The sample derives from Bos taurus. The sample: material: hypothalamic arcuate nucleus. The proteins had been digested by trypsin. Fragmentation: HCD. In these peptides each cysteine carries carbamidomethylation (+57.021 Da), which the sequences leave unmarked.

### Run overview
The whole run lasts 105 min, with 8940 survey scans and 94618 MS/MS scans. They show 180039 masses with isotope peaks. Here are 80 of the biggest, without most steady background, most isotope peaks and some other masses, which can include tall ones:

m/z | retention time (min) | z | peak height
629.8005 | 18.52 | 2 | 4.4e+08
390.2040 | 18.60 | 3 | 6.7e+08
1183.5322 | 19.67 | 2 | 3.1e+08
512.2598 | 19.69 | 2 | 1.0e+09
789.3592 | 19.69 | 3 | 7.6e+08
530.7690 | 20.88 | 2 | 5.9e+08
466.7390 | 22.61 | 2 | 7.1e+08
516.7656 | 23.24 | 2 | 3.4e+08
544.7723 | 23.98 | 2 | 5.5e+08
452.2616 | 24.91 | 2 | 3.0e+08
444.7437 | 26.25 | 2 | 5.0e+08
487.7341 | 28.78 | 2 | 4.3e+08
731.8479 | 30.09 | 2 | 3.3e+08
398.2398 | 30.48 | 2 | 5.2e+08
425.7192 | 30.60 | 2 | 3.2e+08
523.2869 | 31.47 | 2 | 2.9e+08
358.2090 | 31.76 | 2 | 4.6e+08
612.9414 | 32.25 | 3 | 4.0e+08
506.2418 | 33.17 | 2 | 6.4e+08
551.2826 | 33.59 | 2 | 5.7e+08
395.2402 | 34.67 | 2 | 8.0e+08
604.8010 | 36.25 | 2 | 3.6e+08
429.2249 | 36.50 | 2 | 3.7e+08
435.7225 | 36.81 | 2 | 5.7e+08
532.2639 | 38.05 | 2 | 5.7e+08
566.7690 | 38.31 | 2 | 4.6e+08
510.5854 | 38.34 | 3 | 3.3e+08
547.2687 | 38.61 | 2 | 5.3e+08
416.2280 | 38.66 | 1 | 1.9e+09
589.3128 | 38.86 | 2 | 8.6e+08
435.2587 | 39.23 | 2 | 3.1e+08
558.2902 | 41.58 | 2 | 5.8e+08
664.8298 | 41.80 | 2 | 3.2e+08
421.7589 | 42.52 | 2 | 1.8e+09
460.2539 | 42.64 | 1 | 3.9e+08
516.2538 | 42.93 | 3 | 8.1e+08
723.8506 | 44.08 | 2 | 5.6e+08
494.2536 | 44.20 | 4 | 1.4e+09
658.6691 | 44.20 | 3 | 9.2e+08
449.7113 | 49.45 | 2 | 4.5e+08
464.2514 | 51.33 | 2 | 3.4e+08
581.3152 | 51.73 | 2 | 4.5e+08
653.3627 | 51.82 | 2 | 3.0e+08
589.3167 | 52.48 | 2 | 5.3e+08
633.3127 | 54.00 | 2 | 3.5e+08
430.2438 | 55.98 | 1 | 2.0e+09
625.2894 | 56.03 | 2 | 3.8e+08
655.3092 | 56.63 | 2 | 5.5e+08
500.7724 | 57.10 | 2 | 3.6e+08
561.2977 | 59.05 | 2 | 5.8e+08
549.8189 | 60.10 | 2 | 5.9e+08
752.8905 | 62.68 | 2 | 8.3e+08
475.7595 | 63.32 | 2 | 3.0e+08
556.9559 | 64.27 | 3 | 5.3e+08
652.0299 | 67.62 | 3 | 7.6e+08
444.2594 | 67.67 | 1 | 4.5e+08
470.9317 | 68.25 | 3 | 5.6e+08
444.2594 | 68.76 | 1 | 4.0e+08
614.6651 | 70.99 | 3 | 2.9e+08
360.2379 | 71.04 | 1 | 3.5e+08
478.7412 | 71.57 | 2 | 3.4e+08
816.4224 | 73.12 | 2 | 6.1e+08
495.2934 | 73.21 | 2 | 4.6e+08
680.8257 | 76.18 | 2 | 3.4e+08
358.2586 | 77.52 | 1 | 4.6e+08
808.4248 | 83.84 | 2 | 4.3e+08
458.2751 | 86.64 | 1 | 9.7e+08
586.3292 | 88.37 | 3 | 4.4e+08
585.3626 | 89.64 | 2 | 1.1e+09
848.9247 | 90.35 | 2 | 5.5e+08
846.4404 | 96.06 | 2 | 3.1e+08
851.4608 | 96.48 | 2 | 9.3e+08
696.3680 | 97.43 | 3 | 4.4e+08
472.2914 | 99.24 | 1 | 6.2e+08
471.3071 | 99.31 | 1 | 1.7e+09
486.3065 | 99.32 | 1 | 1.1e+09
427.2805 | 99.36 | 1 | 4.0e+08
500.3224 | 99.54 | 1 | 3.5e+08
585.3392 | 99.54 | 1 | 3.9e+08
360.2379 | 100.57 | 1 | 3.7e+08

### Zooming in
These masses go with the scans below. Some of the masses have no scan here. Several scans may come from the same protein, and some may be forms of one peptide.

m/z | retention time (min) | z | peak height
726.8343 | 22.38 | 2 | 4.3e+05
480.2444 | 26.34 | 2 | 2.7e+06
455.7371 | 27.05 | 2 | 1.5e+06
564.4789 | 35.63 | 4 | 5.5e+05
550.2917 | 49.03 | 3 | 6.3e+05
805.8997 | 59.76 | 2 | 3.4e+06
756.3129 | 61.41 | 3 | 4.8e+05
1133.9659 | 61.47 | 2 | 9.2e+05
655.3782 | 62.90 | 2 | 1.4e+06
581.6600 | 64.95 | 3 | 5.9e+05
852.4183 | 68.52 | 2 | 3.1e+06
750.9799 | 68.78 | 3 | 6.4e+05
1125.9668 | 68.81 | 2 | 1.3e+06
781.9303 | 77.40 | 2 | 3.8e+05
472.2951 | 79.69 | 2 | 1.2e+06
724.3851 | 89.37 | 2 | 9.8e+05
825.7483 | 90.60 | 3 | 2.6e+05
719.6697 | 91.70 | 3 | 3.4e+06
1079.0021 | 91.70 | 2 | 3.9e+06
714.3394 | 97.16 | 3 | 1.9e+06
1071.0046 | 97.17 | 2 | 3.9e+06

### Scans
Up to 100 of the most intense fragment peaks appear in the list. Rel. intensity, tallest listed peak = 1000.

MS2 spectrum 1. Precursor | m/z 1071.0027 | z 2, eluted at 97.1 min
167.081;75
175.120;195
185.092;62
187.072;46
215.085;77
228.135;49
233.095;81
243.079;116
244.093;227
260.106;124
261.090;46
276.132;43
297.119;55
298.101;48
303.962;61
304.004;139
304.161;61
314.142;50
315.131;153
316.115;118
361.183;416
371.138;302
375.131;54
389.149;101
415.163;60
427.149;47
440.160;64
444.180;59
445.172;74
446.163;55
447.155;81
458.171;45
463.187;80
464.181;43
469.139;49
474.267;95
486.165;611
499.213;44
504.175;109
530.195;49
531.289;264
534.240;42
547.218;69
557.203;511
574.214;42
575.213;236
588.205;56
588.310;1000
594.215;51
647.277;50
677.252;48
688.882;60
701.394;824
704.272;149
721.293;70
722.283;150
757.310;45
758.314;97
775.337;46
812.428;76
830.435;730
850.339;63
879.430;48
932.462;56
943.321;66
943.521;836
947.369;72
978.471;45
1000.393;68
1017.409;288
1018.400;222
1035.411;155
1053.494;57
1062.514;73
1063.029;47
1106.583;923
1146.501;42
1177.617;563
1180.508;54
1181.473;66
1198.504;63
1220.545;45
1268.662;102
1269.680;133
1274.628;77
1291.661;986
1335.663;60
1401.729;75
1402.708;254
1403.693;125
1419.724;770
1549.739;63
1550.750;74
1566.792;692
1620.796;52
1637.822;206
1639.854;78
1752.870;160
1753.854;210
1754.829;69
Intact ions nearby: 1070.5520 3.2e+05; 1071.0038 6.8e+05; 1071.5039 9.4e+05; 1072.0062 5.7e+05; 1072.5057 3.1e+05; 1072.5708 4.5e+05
Peak identities:
ion	m/z
y1	175.120
y2	304.161
y3	361.183
y4	474.267
y5	531.289
y6	588.310
y7	701.394
y8	830.435
y9	943.521
y10	1106.583
y11	1177.617
y12	1291.661
y13	1419.724
y14	1566.792
y15	1637.822
y16	1752.870
b2	261.090
b3	389.149
b4	504.175
b5	575.213
b6	722.283
b7	850.339
b9	1035.411
y8-H2O	812.428
y12-NH3	1274.628
y13-NH3	1402.708
y15-NH3	1620.796
b2-H2O	243.079
b3-H2O	371.138
b4-H2O	486.165
b5-H2O	557.203
b6-H2O	704.272
b9-H2O	1017.409
b9-NH3	1018.400
a2	233.095
a5	547.218
int. DA	187.072
int. LGG	228.135
int. QD	244.093
int. MQ	260.106
int. FQ	276.132
int. QDA	315.131
int. MQD	375.131
Candidates, best first:
- EMQDAFQNAYLELGGLGER	0.99
Source protein: Sodium/potassium-transporting ATPase subunit alpha-2 (ATP1A2, A2VDL6)

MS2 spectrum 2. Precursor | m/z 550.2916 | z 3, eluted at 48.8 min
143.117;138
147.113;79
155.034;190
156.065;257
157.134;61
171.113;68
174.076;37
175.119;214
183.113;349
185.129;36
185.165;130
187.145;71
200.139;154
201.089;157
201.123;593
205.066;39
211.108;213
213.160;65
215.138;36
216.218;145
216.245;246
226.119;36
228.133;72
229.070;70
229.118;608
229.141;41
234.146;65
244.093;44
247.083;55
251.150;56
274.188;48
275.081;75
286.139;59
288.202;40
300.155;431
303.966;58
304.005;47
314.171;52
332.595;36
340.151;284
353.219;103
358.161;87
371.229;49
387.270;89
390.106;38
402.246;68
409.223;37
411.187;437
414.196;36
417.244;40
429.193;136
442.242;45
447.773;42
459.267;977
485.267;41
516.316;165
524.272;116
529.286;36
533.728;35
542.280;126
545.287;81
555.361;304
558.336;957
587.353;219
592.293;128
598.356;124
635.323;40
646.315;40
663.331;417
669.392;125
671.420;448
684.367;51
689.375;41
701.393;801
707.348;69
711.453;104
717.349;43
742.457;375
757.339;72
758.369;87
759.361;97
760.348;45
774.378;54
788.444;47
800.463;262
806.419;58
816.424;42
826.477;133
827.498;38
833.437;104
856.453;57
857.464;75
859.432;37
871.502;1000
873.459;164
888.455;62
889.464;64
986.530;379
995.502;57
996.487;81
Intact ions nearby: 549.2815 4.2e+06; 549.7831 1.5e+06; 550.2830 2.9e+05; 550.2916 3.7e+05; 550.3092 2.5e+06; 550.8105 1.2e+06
Peak identities:
ion	m/z
y1	147.113
y2	234.146
y6	592.293
y7	663.331
y9	833.437
b2	200.139
b5	485.267
b6	598.356
b7	669.392
b8	816.424
b9	873.459
b10	986.530
b11(2+)	529.286
y7-NH3	646.315
b2-NH3	183.113
Candidates, best first:
- KADIGIAM[Oxidation]GIAGSDVSK	0.90
Source protein: Sodium/potassium-transporting ATPase subunit alpha-2 (ATP1A2, A2VDL6)
Looks chimeric with: NCDGVPALVR, 2+, precursor 550.78. Ions: y1 175.119, y2 274.188, b2 275.081, y3 387.270, b3 390.106, y5 555.361, y7 711.453, y8 826.477

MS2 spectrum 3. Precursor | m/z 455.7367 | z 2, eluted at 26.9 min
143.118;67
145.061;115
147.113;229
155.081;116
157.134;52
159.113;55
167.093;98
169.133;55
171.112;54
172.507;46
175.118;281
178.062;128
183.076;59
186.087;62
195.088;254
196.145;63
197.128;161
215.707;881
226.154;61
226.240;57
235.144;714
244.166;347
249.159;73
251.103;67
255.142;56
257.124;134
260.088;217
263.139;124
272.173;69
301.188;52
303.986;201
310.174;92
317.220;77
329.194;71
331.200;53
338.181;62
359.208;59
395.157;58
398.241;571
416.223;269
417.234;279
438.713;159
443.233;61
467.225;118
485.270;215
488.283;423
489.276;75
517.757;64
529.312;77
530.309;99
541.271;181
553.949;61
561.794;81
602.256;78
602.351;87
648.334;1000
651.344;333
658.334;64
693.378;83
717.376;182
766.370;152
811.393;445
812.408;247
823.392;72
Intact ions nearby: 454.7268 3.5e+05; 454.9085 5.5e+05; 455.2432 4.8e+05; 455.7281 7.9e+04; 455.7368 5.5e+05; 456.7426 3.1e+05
Peak identities:
ion	m/z
y1	147.113
y2	244.166
y3	301.188
y4	398.241
y5	485.270
y6	648.334
y7	811.393
b2	263.139
y2-H2O	226.154
a2	235.144
Candidates, best first:
- VYYSPGPK	0.99
Source protein: Protein SCO1 homolog, mitochondrial (SCO1, A1A4J8)
Looks chimeric with: SGDYALER, 2+, precursor 455.72. Ions: b2 145.061, y1 175.118, b3 260.088, y4 488.283, y5 651.344, y6 766.370, y7 823.392

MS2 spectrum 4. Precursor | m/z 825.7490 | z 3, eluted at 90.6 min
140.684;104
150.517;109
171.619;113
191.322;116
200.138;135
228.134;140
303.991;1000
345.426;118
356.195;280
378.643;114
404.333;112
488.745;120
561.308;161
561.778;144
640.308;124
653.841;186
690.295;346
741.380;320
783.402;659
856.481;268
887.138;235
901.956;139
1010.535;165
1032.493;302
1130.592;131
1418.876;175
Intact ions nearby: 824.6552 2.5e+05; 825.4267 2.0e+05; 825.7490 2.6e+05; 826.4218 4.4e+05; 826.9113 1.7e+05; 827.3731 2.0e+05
Peak identities:
ion	m/z
y7	783.402
y9	1010.535
b2	228.134
b3	356.195
y10-NH3(2+)	561.778
a2	200.138
Candidates, best first:
- NLQPDTPVDINQENIPSFGTFK at M+1	0.60
Source protein: Tachykinin-3 (TAC3, P08858), if the peptide is right

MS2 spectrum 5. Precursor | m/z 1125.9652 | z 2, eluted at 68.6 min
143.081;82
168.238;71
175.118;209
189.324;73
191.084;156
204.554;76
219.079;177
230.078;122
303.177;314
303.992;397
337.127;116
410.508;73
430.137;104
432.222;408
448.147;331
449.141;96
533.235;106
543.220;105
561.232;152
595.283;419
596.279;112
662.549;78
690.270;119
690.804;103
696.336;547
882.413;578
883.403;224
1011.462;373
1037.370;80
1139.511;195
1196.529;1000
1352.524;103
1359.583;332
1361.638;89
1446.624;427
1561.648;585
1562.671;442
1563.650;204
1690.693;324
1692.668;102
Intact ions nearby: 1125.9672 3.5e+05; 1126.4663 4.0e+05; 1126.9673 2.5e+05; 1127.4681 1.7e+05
Peak identities:
ion	m/z
y1	175.118
y2	303.177
y3	432.222
y4	595.283
y5	696.336
y6	882.413
y7	1011.462
y8	1139.511
y9	1196.529
y10	1359.583
y11	1446.624
y12	1561.648
y13	1690.693
b2	219.079
b4	448.147
b5	561.232
b6	690.270
b4-H2O	430.137
b5-H2O	543.220
b9-H2O	1037.370
a2	191.084
a5	533.235
int. ND	230.078
Candidates, best first:
- SMNDLEDSYGQEWTYEQR	0.99
Source protein: Sodium/potassium-transporting ATPase subunit alpha-2 (ATP1A2, A2VDL6)

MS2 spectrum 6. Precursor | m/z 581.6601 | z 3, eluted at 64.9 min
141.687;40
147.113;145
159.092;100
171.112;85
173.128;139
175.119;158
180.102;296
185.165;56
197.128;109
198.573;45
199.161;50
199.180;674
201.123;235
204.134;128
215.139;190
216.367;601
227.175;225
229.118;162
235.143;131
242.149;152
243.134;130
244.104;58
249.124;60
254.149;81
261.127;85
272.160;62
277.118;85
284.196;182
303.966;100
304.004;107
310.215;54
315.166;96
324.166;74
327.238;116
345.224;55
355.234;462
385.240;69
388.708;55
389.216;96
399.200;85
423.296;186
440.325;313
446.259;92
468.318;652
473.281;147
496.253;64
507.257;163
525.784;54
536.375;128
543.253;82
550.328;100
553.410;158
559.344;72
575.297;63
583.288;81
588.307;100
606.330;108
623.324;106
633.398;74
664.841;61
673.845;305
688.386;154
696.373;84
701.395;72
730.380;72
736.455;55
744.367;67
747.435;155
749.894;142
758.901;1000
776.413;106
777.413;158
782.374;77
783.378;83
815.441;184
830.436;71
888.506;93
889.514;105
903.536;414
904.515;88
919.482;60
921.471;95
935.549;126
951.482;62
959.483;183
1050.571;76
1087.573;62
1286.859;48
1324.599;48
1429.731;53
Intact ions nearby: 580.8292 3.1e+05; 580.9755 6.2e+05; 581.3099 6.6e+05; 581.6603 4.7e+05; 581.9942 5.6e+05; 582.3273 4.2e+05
Peak identities:
ion	m/z
y1	175.119
y3	345.224
y4	473.281
y5	588.307
y6	701.395
y7	830.436
y8	959.483
y9	1087.573
y11(2+)	623.324
y12(2+)	673.845
y14(2+)	758.901
y15(2+)	815.441
b2	227.175
b3	284.196
y12-H2O(2+)	664.841
y14-H2O(2+)	749.894
b15-NH3(2+)	776.413
a2	199.180
int. GLT-H2O	254.149
int. GLT	272.160
Candidates, best first:
- LIGLTGTKEEIDQVAR	0.99
Source protein: Protein SCO1 homolog, mitochondrial (SCO1, A1A4J8)
Looks chimeric with: VSHVSTGGGASLELLEGK, 3+, precursor 580.98. Ions: y1 147.113, y2 204.134, b3 324.166, y4 446.259, y5 559.344, y6 688.386, b9 782.374, y8 888.506

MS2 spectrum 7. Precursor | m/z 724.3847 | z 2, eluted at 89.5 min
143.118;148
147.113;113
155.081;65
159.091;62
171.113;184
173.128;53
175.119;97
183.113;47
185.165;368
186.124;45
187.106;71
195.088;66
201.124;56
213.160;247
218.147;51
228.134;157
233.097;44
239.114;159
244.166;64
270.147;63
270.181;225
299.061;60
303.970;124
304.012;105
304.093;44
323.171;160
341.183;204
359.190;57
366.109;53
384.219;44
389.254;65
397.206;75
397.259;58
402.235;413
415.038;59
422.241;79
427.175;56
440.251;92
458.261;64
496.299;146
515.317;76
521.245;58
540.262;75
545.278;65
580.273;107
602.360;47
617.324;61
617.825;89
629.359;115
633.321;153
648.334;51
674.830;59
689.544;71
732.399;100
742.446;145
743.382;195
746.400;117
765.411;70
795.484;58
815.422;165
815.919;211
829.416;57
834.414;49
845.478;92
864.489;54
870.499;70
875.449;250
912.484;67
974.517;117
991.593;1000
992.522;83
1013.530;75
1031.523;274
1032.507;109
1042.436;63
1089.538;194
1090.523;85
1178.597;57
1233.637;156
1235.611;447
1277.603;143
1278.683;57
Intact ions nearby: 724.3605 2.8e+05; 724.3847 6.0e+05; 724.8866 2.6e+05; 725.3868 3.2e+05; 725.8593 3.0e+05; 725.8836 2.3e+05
Peak identities:
ion	m/z
y1	147.113
y2	218.147
y4	402.235
y5	515.317
y6	629.359
y7	742.446
y9	1031.523
y10	1178.597
y11	1235.611
b2	213.160
b3	270.181
y2-NH3	201.124
y4-H2O	384.219
a2	185.165
Candidates, best first:
- VLGFCQ[Deamidated]LNLPSAK	0.98
Source protein: Sodium/potassium-transporting ATPase subunit alpha-2 (ATP1A2, A2VDL6)

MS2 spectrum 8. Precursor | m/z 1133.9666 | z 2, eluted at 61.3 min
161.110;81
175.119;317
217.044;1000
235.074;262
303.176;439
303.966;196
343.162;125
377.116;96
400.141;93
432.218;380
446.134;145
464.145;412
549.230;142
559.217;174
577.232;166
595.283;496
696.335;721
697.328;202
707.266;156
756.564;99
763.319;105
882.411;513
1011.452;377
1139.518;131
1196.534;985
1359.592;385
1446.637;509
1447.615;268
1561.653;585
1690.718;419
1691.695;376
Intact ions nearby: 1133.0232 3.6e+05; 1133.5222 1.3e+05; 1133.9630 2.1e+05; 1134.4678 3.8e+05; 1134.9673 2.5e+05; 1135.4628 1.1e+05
Compared with scan 5, the neutral mass is about 16.00 Da heavier. The peaks in common include scan 5's y6, y7, y8, y9, y10, y11, y12 and y13. Shifted by that mass: that scan's b4 to 464.145, b5 to 577.232.
Peak identities:
ion	m/z
y1	175.119
y2	303.176
y3	432.218
y4	595.283
y5	696.335
y6	882.411
y7	1011.452
y8	1139.518
y9	1196.534
y10	1359.592
y11	1446.637
y12	1561.653
y13	1690.718
b2	235.074
b4	464.145
b5	577.232
b4-H2O	446.134
b5-H2O	559.217
a5	549.230
int. NDL	343.162
int. M[Oxidation]ND	377.116
Candidates, best first:
- SM[Oxidation]NDLEDSYGQEWTYEQR	0.99
Source protein: Sodium/potassium-transporting ATPase subunit alpha-2 (ATP1A2, A2VDL6)

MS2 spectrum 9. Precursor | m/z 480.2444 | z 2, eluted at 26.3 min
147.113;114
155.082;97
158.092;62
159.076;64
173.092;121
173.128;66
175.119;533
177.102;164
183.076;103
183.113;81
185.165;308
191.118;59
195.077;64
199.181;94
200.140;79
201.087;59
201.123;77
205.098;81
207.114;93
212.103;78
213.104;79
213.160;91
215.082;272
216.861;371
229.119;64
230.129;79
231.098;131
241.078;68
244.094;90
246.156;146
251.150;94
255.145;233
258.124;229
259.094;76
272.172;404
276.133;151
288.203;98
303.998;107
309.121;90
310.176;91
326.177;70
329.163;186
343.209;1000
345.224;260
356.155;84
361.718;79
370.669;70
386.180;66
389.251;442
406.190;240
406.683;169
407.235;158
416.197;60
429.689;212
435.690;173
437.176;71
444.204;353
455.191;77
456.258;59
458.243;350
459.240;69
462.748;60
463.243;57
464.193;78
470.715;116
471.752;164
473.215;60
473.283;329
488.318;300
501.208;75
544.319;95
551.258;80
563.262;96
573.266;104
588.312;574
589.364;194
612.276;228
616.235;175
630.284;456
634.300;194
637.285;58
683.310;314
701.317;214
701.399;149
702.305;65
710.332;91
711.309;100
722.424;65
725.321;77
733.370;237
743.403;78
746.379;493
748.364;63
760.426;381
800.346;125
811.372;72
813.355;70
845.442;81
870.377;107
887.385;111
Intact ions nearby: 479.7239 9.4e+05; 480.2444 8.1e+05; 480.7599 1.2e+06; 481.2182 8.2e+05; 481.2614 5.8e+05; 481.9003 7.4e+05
Compared with scan 6, the neutral mass is about 783.48 Da lighter. Recurring here: that scan's y1, y3, y4, y5 and y6.
Peak identities:
ion	m/z
y1	175.119
y2	246.156
y3	345.224
y4	473.283
y5	588.312
y6	701.399
b2	259.094
y1-NH3	158.092
y4-NH3	456.258
b2-H2O	241.078
a2	231.098
Candidates, best first:
- EEIDQVAR	0.90
Source protein: Protein SCO1 homolog, mitochondrial (SCO1, A1A4J8)

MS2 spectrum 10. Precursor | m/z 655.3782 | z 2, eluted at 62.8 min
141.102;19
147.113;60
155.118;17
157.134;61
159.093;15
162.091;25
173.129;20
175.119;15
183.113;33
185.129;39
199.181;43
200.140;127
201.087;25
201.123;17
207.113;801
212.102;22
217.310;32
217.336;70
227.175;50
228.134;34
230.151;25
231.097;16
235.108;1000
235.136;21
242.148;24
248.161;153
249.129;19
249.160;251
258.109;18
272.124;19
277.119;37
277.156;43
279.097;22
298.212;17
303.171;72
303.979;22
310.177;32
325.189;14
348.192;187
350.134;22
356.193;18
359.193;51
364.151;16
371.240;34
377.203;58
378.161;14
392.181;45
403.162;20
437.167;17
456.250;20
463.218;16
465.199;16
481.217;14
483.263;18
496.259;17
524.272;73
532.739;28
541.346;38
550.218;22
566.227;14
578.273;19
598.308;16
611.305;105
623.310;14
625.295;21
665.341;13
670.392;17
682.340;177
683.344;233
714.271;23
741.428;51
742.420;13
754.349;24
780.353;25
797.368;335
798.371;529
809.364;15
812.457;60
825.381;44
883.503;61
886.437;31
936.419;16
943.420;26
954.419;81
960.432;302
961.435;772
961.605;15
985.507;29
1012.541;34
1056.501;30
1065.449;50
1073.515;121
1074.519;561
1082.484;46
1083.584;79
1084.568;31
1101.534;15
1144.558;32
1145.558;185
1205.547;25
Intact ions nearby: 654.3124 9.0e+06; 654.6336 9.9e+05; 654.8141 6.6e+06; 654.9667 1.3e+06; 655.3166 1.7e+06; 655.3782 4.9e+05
Peak identities:
ion	m/z
y1	175.119
y3	371.240
y5	541.346
y6	670.392
y7	741.428
y8	812.457
y9	883.503
y10	1012.541
y11	1083.584
b2	227.175
b3	298.212
a2	199.181
Candidates, best first:
- ILAEAAAEGIPVR	0.90
Source protein: Protein YIF1 (YIF1B, A0A3Q1MRZ8)
Looks chimeric with: YALYDASFETK, 2+, precursor 654.31. Ions: y1 147.113, b2 235.108, y2 248.161, b3 348.192, y3 377.203, y4 524.272, y5 611.305, y6 682.340, y7 797.368, y8 960.432, y9 1073.515, y10 1144.558

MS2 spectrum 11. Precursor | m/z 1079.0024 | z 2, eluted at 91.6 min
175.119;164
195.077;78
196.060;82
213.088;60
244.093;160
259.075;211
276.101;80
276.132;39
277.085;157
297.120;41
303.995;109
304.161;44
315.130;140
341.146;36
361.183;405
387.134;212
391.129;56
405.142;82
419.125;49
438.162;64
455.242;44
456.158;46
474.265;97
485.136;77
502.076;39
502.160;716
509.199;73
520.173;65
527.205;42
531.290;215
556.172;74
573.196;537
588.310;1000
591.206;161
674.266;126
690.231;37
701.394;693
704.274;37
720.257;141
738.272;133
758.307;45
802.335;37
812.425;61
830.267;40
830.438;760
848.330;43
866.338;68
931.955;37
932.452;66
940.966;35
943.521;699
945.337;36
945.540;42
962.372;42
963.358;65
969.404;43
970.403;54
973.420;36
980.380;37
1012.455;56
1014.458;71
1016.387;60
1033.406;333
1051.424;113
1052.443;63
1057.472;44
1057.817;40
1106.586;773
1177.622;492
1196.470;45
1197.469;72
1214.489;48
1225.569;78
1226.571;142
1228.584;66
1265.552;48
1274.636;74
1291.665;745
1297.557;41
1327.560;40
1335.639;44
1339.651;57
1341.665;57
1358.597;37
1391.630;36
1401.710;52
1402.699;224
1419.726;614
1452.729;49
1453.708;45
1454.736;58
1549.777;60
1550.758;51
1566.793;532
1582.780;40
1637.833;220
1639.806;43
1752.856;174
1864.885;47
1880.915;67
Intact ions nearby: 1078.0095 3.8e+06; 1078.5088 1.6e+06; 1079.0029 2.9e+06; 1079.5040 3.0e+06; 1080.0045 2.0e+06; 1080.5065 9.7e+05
Against scan 1, the neutral mass is about 16.00 Da heavier. Shared peaks include that scan's y9, y10, y11, y12, y13, y14, y15 and y16. Shifted by that mass: that scan's b2 to 277.085, b3 to 405.142, b4 to 520.173, b5 to 591.206, b6 to 738.272.
Peak identities:
ion	m/z
y1	175.119
y2	304.161
y3	361.183
y4	474.265
y5	531.290
y6	588.310
y7	701.394
y8	830.438
y9	943.521
y10	1106.586
y11	1177.622
y12	1291.665
y13	1419.726
y14	1566.793
y15	1637.833
y16	1752.856
y17	1880.915
y17(2+)	940.966
b2	277.085
b3	405.142
b4	520.173
b5	591.206
b6	738.272
b7	866.338
b8	980.380
b9	1051.424
b10	1214.489
b11	1327.560
y8-H2O	812.425
y12-NH3	1274.636
y13-H2O	1401.710
y13-NH3	1402.699
y14-NH3	1549.777
y17-H2O(2+)	931.955
y17-NH3(2+)	932.452
b2-CH4SO	213.088
b2-H2O	259.075
b3-CH4SO	341.146
b3-H2O	387.134
b4-H2O	502.160
b5-H2O	573.196
b6-H2O	720.257
b7-CH4SO	802.335
b7-H2O	848.330
b8-H2O	962.372
b8-NH3	963.358
b9-H2O	1033.406
b10-H2O	1196.470
int. QD	244.093
int. M[Oxidation]Q	276.101
int. FQ	276.132
int. QDA	315.130
int. M[Oxidation]QD	391.129
Candidates, best first:
- EM[Oxidation]QDAFQNAYLELGGLGER	0.99
Source protein: Sodium/potassium-transporting ATPase subunit alpha-2 (ATP1A2, A2VDL6)

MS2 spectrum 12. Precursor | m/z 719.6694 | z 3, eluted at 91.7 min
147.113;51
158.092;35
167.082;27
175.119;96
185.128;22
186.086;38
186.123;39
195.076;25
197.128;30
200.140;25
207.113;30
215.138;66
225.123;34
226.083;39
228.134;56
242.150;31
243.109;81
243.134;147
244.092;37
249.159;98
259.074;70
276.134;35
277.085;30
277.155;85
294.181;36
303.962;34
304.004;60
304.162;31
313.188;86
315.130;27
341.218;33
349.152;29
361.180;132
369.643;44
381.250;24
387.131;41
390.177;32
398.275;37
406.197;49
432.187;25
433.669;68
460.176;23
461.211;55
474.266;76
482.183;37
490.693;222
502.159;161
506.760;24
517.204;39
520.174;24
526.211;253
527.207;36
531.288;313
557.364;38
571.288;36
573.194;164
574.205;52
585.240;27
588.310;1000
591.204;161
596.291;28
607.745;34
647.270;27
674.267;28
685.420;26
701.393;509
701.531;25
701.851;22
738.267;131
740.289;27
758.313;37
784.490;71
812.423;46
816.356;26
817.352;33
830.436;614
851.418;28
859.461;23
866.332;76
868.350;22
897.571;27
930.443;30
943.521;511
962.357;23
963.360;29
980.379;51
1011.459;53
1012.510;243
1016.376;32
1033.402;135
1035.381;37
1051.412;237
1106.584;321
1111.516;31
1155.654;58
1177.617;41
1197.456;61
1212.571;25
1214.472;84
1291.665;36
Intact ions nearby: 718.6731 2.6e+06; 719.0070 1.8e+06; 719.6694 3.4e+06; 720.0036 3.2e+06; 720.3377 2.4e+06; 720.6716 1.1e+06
The same neutral mass as scan 11, in a different charge state and at about the same time. Recurring here: that scan's y5, y6, y7, y8, y9, y10, y11 and y12.
Peak identities:
ion	m/z
y1	175.119
y2	304.162
y3	361.180
y4	474.266
y5	531.288
y6	588.310
y7	701.393
y8	830.436
y9	943.521
y10	1106.584
y11	1177.617
y12	1291.665
b2	277.085
b4	520.174
b5	591.204
b6	738.267
b7	866.332
b8	980.379
b9	1051.412
b10	1214.472
y1-NH3	158.092
y6-NH3	571.288
y8-H2O	812.423
y13-NH3(2+)	701.851
b2-H2O	259.074
b3-H2O	387.131
b4-H2O	502.159
b5-CH4SO	527.207
b5-H2O	573.194
b8-H2O	962.357
b8-NH3	963.360
b9-H2O	1033.402
b10-NH3	1197.456
int. NA	186.086
int. LE-CO	215.138
int. LE-H2O	225.123
int. LGG	228.134
int. QN	243.109
int. LE	243.134
int. QD	244.092
int. YL-CO	249.159
int. FQ	276.134
int. YL	277.155
int. QDA	315.130
int. LGGL	341.218
int. NAY	349.152
int. FQN	390.177
int. YLE	406.197
int. AFQN	461.211
Candidates, best first:
- EM[Oxidation]QDAFQNAYLELGGLGER	0.99
Source protein: Sodium/potassium-transporting ATPase subunit alpha-2 (ATP1A2, A2VDL6)

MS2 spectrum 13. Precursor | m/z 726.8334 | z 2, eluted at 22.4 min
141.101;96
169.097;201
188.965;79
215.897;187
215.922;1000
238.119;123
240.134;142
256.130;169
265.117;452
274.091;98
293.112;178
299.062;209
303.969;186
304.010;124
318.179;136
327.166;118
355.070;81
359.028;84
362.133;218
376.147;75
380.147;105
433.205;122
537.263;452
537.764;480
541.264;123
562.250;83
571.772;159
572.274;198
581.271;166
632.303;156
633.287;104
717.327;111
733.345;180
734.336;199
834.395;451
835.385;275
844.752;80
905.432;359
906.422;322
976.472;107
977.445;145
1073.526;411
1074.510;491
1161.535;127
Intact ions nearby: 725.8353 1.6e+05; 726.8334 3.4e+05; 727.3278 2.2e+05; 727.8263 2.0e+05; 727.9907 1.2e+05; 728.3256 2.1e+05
Peak identities:
ion	m/z
y4	318.179
y7	632.303
y8	733.345
y9	834.395
y10	905.432
y11	976.472
y12	1073.526
y12(2+)	537.263
b2	293.112
b3	380.147
y13-H2O(2+)	571.772
y13-NH3(2+)	572.274
b3-H2O	362.133
a2	265.117
int. SPA-H2O	238.119
int. PAA	240.134
int. SPA	256.130
int. SPAA	327.166
y12(2+)+i	537.764
Candidates, best first:
- EYSPAATTAENGGGK	0.99
Source protein: Sodium/potassium-transporting ATPase subunit alpha-2 (ATP1A2, A2VDL6)

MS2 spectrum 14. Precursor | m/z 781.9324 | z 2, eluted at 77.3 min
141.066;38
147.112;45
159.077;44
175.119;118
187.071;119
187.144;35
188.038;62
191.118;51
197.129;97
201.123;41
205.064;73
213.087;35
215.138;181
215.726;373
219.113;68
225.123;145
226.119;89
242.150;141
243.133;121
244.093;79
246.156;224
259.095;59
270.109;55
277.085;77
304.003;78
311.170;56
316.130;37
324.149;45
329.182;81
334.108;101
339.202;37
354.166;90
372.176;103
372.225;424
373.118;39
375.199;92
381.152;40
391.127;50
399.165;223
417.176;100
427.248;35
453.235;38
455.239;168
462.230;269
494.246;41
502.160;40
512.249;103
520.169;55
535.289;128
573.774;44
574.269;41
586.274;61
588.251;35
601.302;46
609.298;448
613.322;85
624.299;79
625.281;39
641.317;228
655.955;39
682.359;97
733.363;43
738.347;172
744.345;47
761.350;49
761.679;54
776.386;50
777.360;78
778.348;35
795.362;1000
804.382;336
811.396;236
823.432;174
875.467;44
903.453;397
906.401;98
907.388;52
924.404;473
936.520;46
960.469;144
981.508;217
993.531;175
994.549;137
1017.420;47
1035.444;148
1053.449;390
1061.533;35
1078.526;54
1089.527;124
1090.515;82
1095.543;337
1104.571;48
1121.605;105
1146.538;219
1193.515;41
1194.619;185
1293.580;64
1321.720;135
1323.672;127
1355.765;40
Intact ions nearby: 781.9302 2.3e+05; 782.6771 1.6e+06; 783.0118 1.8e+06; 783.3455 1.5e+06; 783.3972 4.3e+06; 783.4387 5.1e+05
Peak identities:
ion	m/z
y1	175.119
y7	823.432
y8	936.520
y9	993.531
y10	1121.605
y12	1321.720
b2	242.150
b3	329.182
y10-NH3	1104.571
b2-NH3	225.123
b3-H2O	311.170
Candidates, best first:
- LQSLQGIGTDVYLR	0.90
Source protein: Branched-chain alpha-ketoacid dehydrogenase kinase (BCKDK, Q2KJG8)
Looks chimeric with: AFVHWYVGEGM[Oxidation]EEGEFSEAR, 3+, precursor 782.68. Ions: b2 219.113, y2 246.156, y3 375.199, b4 455.239, y4 462.230, y5 609.298, b5 641.317, y6 738.347, y7 795.362, b6 804.382, b7 903.453, y8 924.404, b8 960.469, y9 1053.449, b10 1146.538, b11 1293.580

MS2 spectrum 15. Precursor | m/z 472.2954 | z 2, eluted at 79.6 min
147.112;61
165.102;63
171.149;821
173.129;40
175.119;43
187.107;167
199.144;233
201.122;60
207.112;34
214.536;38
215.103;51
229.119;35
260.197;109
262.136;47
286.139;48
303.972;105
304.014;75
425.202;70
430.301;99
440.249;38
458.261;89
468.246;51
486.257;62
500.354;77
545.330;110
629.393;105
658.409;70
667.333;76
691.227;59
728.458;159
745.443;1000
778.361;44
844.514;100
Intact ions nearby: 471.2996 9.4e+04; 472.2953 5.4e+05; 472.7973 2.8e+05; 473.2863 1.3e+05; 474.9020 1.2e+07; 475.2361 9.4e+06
Peak identities:
ion	m/z
y1	147.112
y2	260.197
y4	430.301
y5	545.330
y6	658.409
y7	745.443
y8	844.514
b2	199.144
a2	171.149
int. SL-CO	173.129
int. VS	187.107
int. SL	201.122
int. LD	229.119
int. LDG	286.139
Candidates, best first:
- VVSLDGLLK	0.99
Source protein: Tachykinin-3 (TAC3, P08858)

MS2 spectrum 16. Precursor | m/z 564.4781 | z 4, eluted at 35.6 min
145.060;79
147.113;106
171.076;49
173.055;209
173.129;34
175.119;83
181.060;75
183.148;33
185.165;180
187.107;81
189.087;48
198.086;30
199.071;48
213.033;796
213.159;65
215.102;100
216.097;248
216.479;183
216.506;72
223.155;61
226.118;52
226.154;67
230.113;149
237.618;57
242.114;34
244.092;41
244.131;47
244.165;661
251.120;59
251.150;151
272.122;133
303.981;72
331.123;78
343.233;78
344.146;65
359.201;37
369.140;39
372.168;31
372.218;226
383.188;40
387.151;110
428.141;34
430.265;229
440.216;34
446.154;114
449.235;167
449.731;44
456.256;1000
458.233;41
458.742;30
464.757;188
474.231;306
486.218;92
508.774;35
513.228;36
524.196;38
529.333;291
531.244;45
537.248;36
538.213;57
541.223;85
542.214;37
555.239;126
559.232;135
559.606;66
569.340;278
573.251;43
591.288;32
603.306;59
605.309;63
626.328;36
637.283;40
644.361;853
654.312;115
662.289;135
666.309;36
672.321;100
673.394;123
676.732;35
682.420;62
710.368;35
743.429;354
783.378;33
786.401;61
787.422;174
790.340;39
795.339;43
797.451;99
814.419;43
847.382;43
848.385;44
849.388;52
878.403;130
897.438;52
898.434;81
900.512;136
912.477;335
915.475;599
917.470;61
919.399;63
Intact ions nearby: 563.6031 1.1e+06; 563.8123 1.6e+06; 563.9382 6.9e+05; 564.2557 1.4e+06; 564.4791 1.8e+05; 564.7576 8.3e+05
Peak identities: nothing assigned
Candidates, best first: none found
A peptide near this m/z would explain some peaks: SQDDIIPPSR, 2+, precursor 564.29. Ions: y1 175.119, b2 216.097, b3 331.123, y3 359.201, b4 446.154, y4 456.256, b5 559.232, y5 569.340, b6 672.321, y6 682.420, y7 797.451, y8 912.477

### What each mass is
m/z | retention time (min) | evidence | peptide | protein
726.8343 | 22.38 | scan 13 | EYSPAATTAENGGGK | ATP1A2
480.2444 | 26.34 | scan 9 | EEIDQVAR | SCO1
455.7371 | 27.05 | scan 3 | VYYSPGPK | SCO1
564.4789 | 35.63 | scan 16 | no label | -
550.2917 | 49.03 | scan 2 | KADIGIAM[Oxidation]GIAGSDVSK | ATP1A2
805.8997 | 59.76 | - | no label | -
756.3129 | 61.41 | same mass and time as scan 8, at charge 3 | SM[Oxidation]NDLEDSYGQEWTYEQR | ATP1A2
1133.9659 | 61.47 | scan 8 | SM[Oxidation]NDLEDSYGQEWTYEQR | ATP1A2
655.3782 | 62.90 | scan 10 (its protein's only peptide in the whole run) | ILAEAAAEGIPVR | YIF1B (rests on one peptide)
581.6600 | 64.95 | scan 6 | LIGLTGTKEEIDQVAR | SCO1
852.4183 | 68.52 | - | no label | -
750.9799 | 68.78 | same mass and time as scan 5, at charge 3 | SMNDLEDSYGQEWTYEQR | ATP1A2
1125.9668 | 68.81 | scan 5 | SMNDLEDSYGQEWTYEQR | ATP1A2
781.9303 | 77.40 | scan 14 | LQSLQGIGTDVYLR | BCKDK
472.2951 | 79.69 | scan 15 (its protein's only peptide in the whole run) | VVSLDGLLK | TAC3 (rests on one peptide)
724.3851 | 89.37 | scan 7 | VLGFCQ[Deamidated]LNLPSAK | ATP1A2
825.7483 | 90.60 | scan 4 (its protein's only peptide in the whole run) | NLQPDTPVDINQENIPSFGTFK at M+1 (uncertain) | TAC3, if the peptide is right (rests on one peptide)
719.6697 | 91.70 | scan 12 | EM[Oxidation]QDAFQNAYLELGGLGER | ATP1A2
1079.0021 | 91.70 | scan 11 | EM[Oxidation]QDAFQNAYLELGGLGER | ATP1A2
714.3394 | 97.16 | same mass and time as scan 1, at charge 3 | EMQDAFQNAYLELGGLGER | ATP1A2
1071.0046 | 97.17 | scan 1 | EMQDAFQNAYLELGGLGER | ATP1A2

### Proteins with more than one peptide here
- Scans 1, 2, 5, 7, 8, 11, 12 and 13: 5 peptides of Sodium/potassium-transporting ATPase subunit alpha-2 (ATP1A2, A2VDL6). These scans cover residues 8-22, 530-561, 724-740 and 891-908 of its 1020 residues.
- Scans 3, 6 and 9: 3 peptides of Protein SCO1 homolog, mitochondrial (SCO1, A1A4J8). These scans cover residues 228-243 and 247-254 of its 305 residues.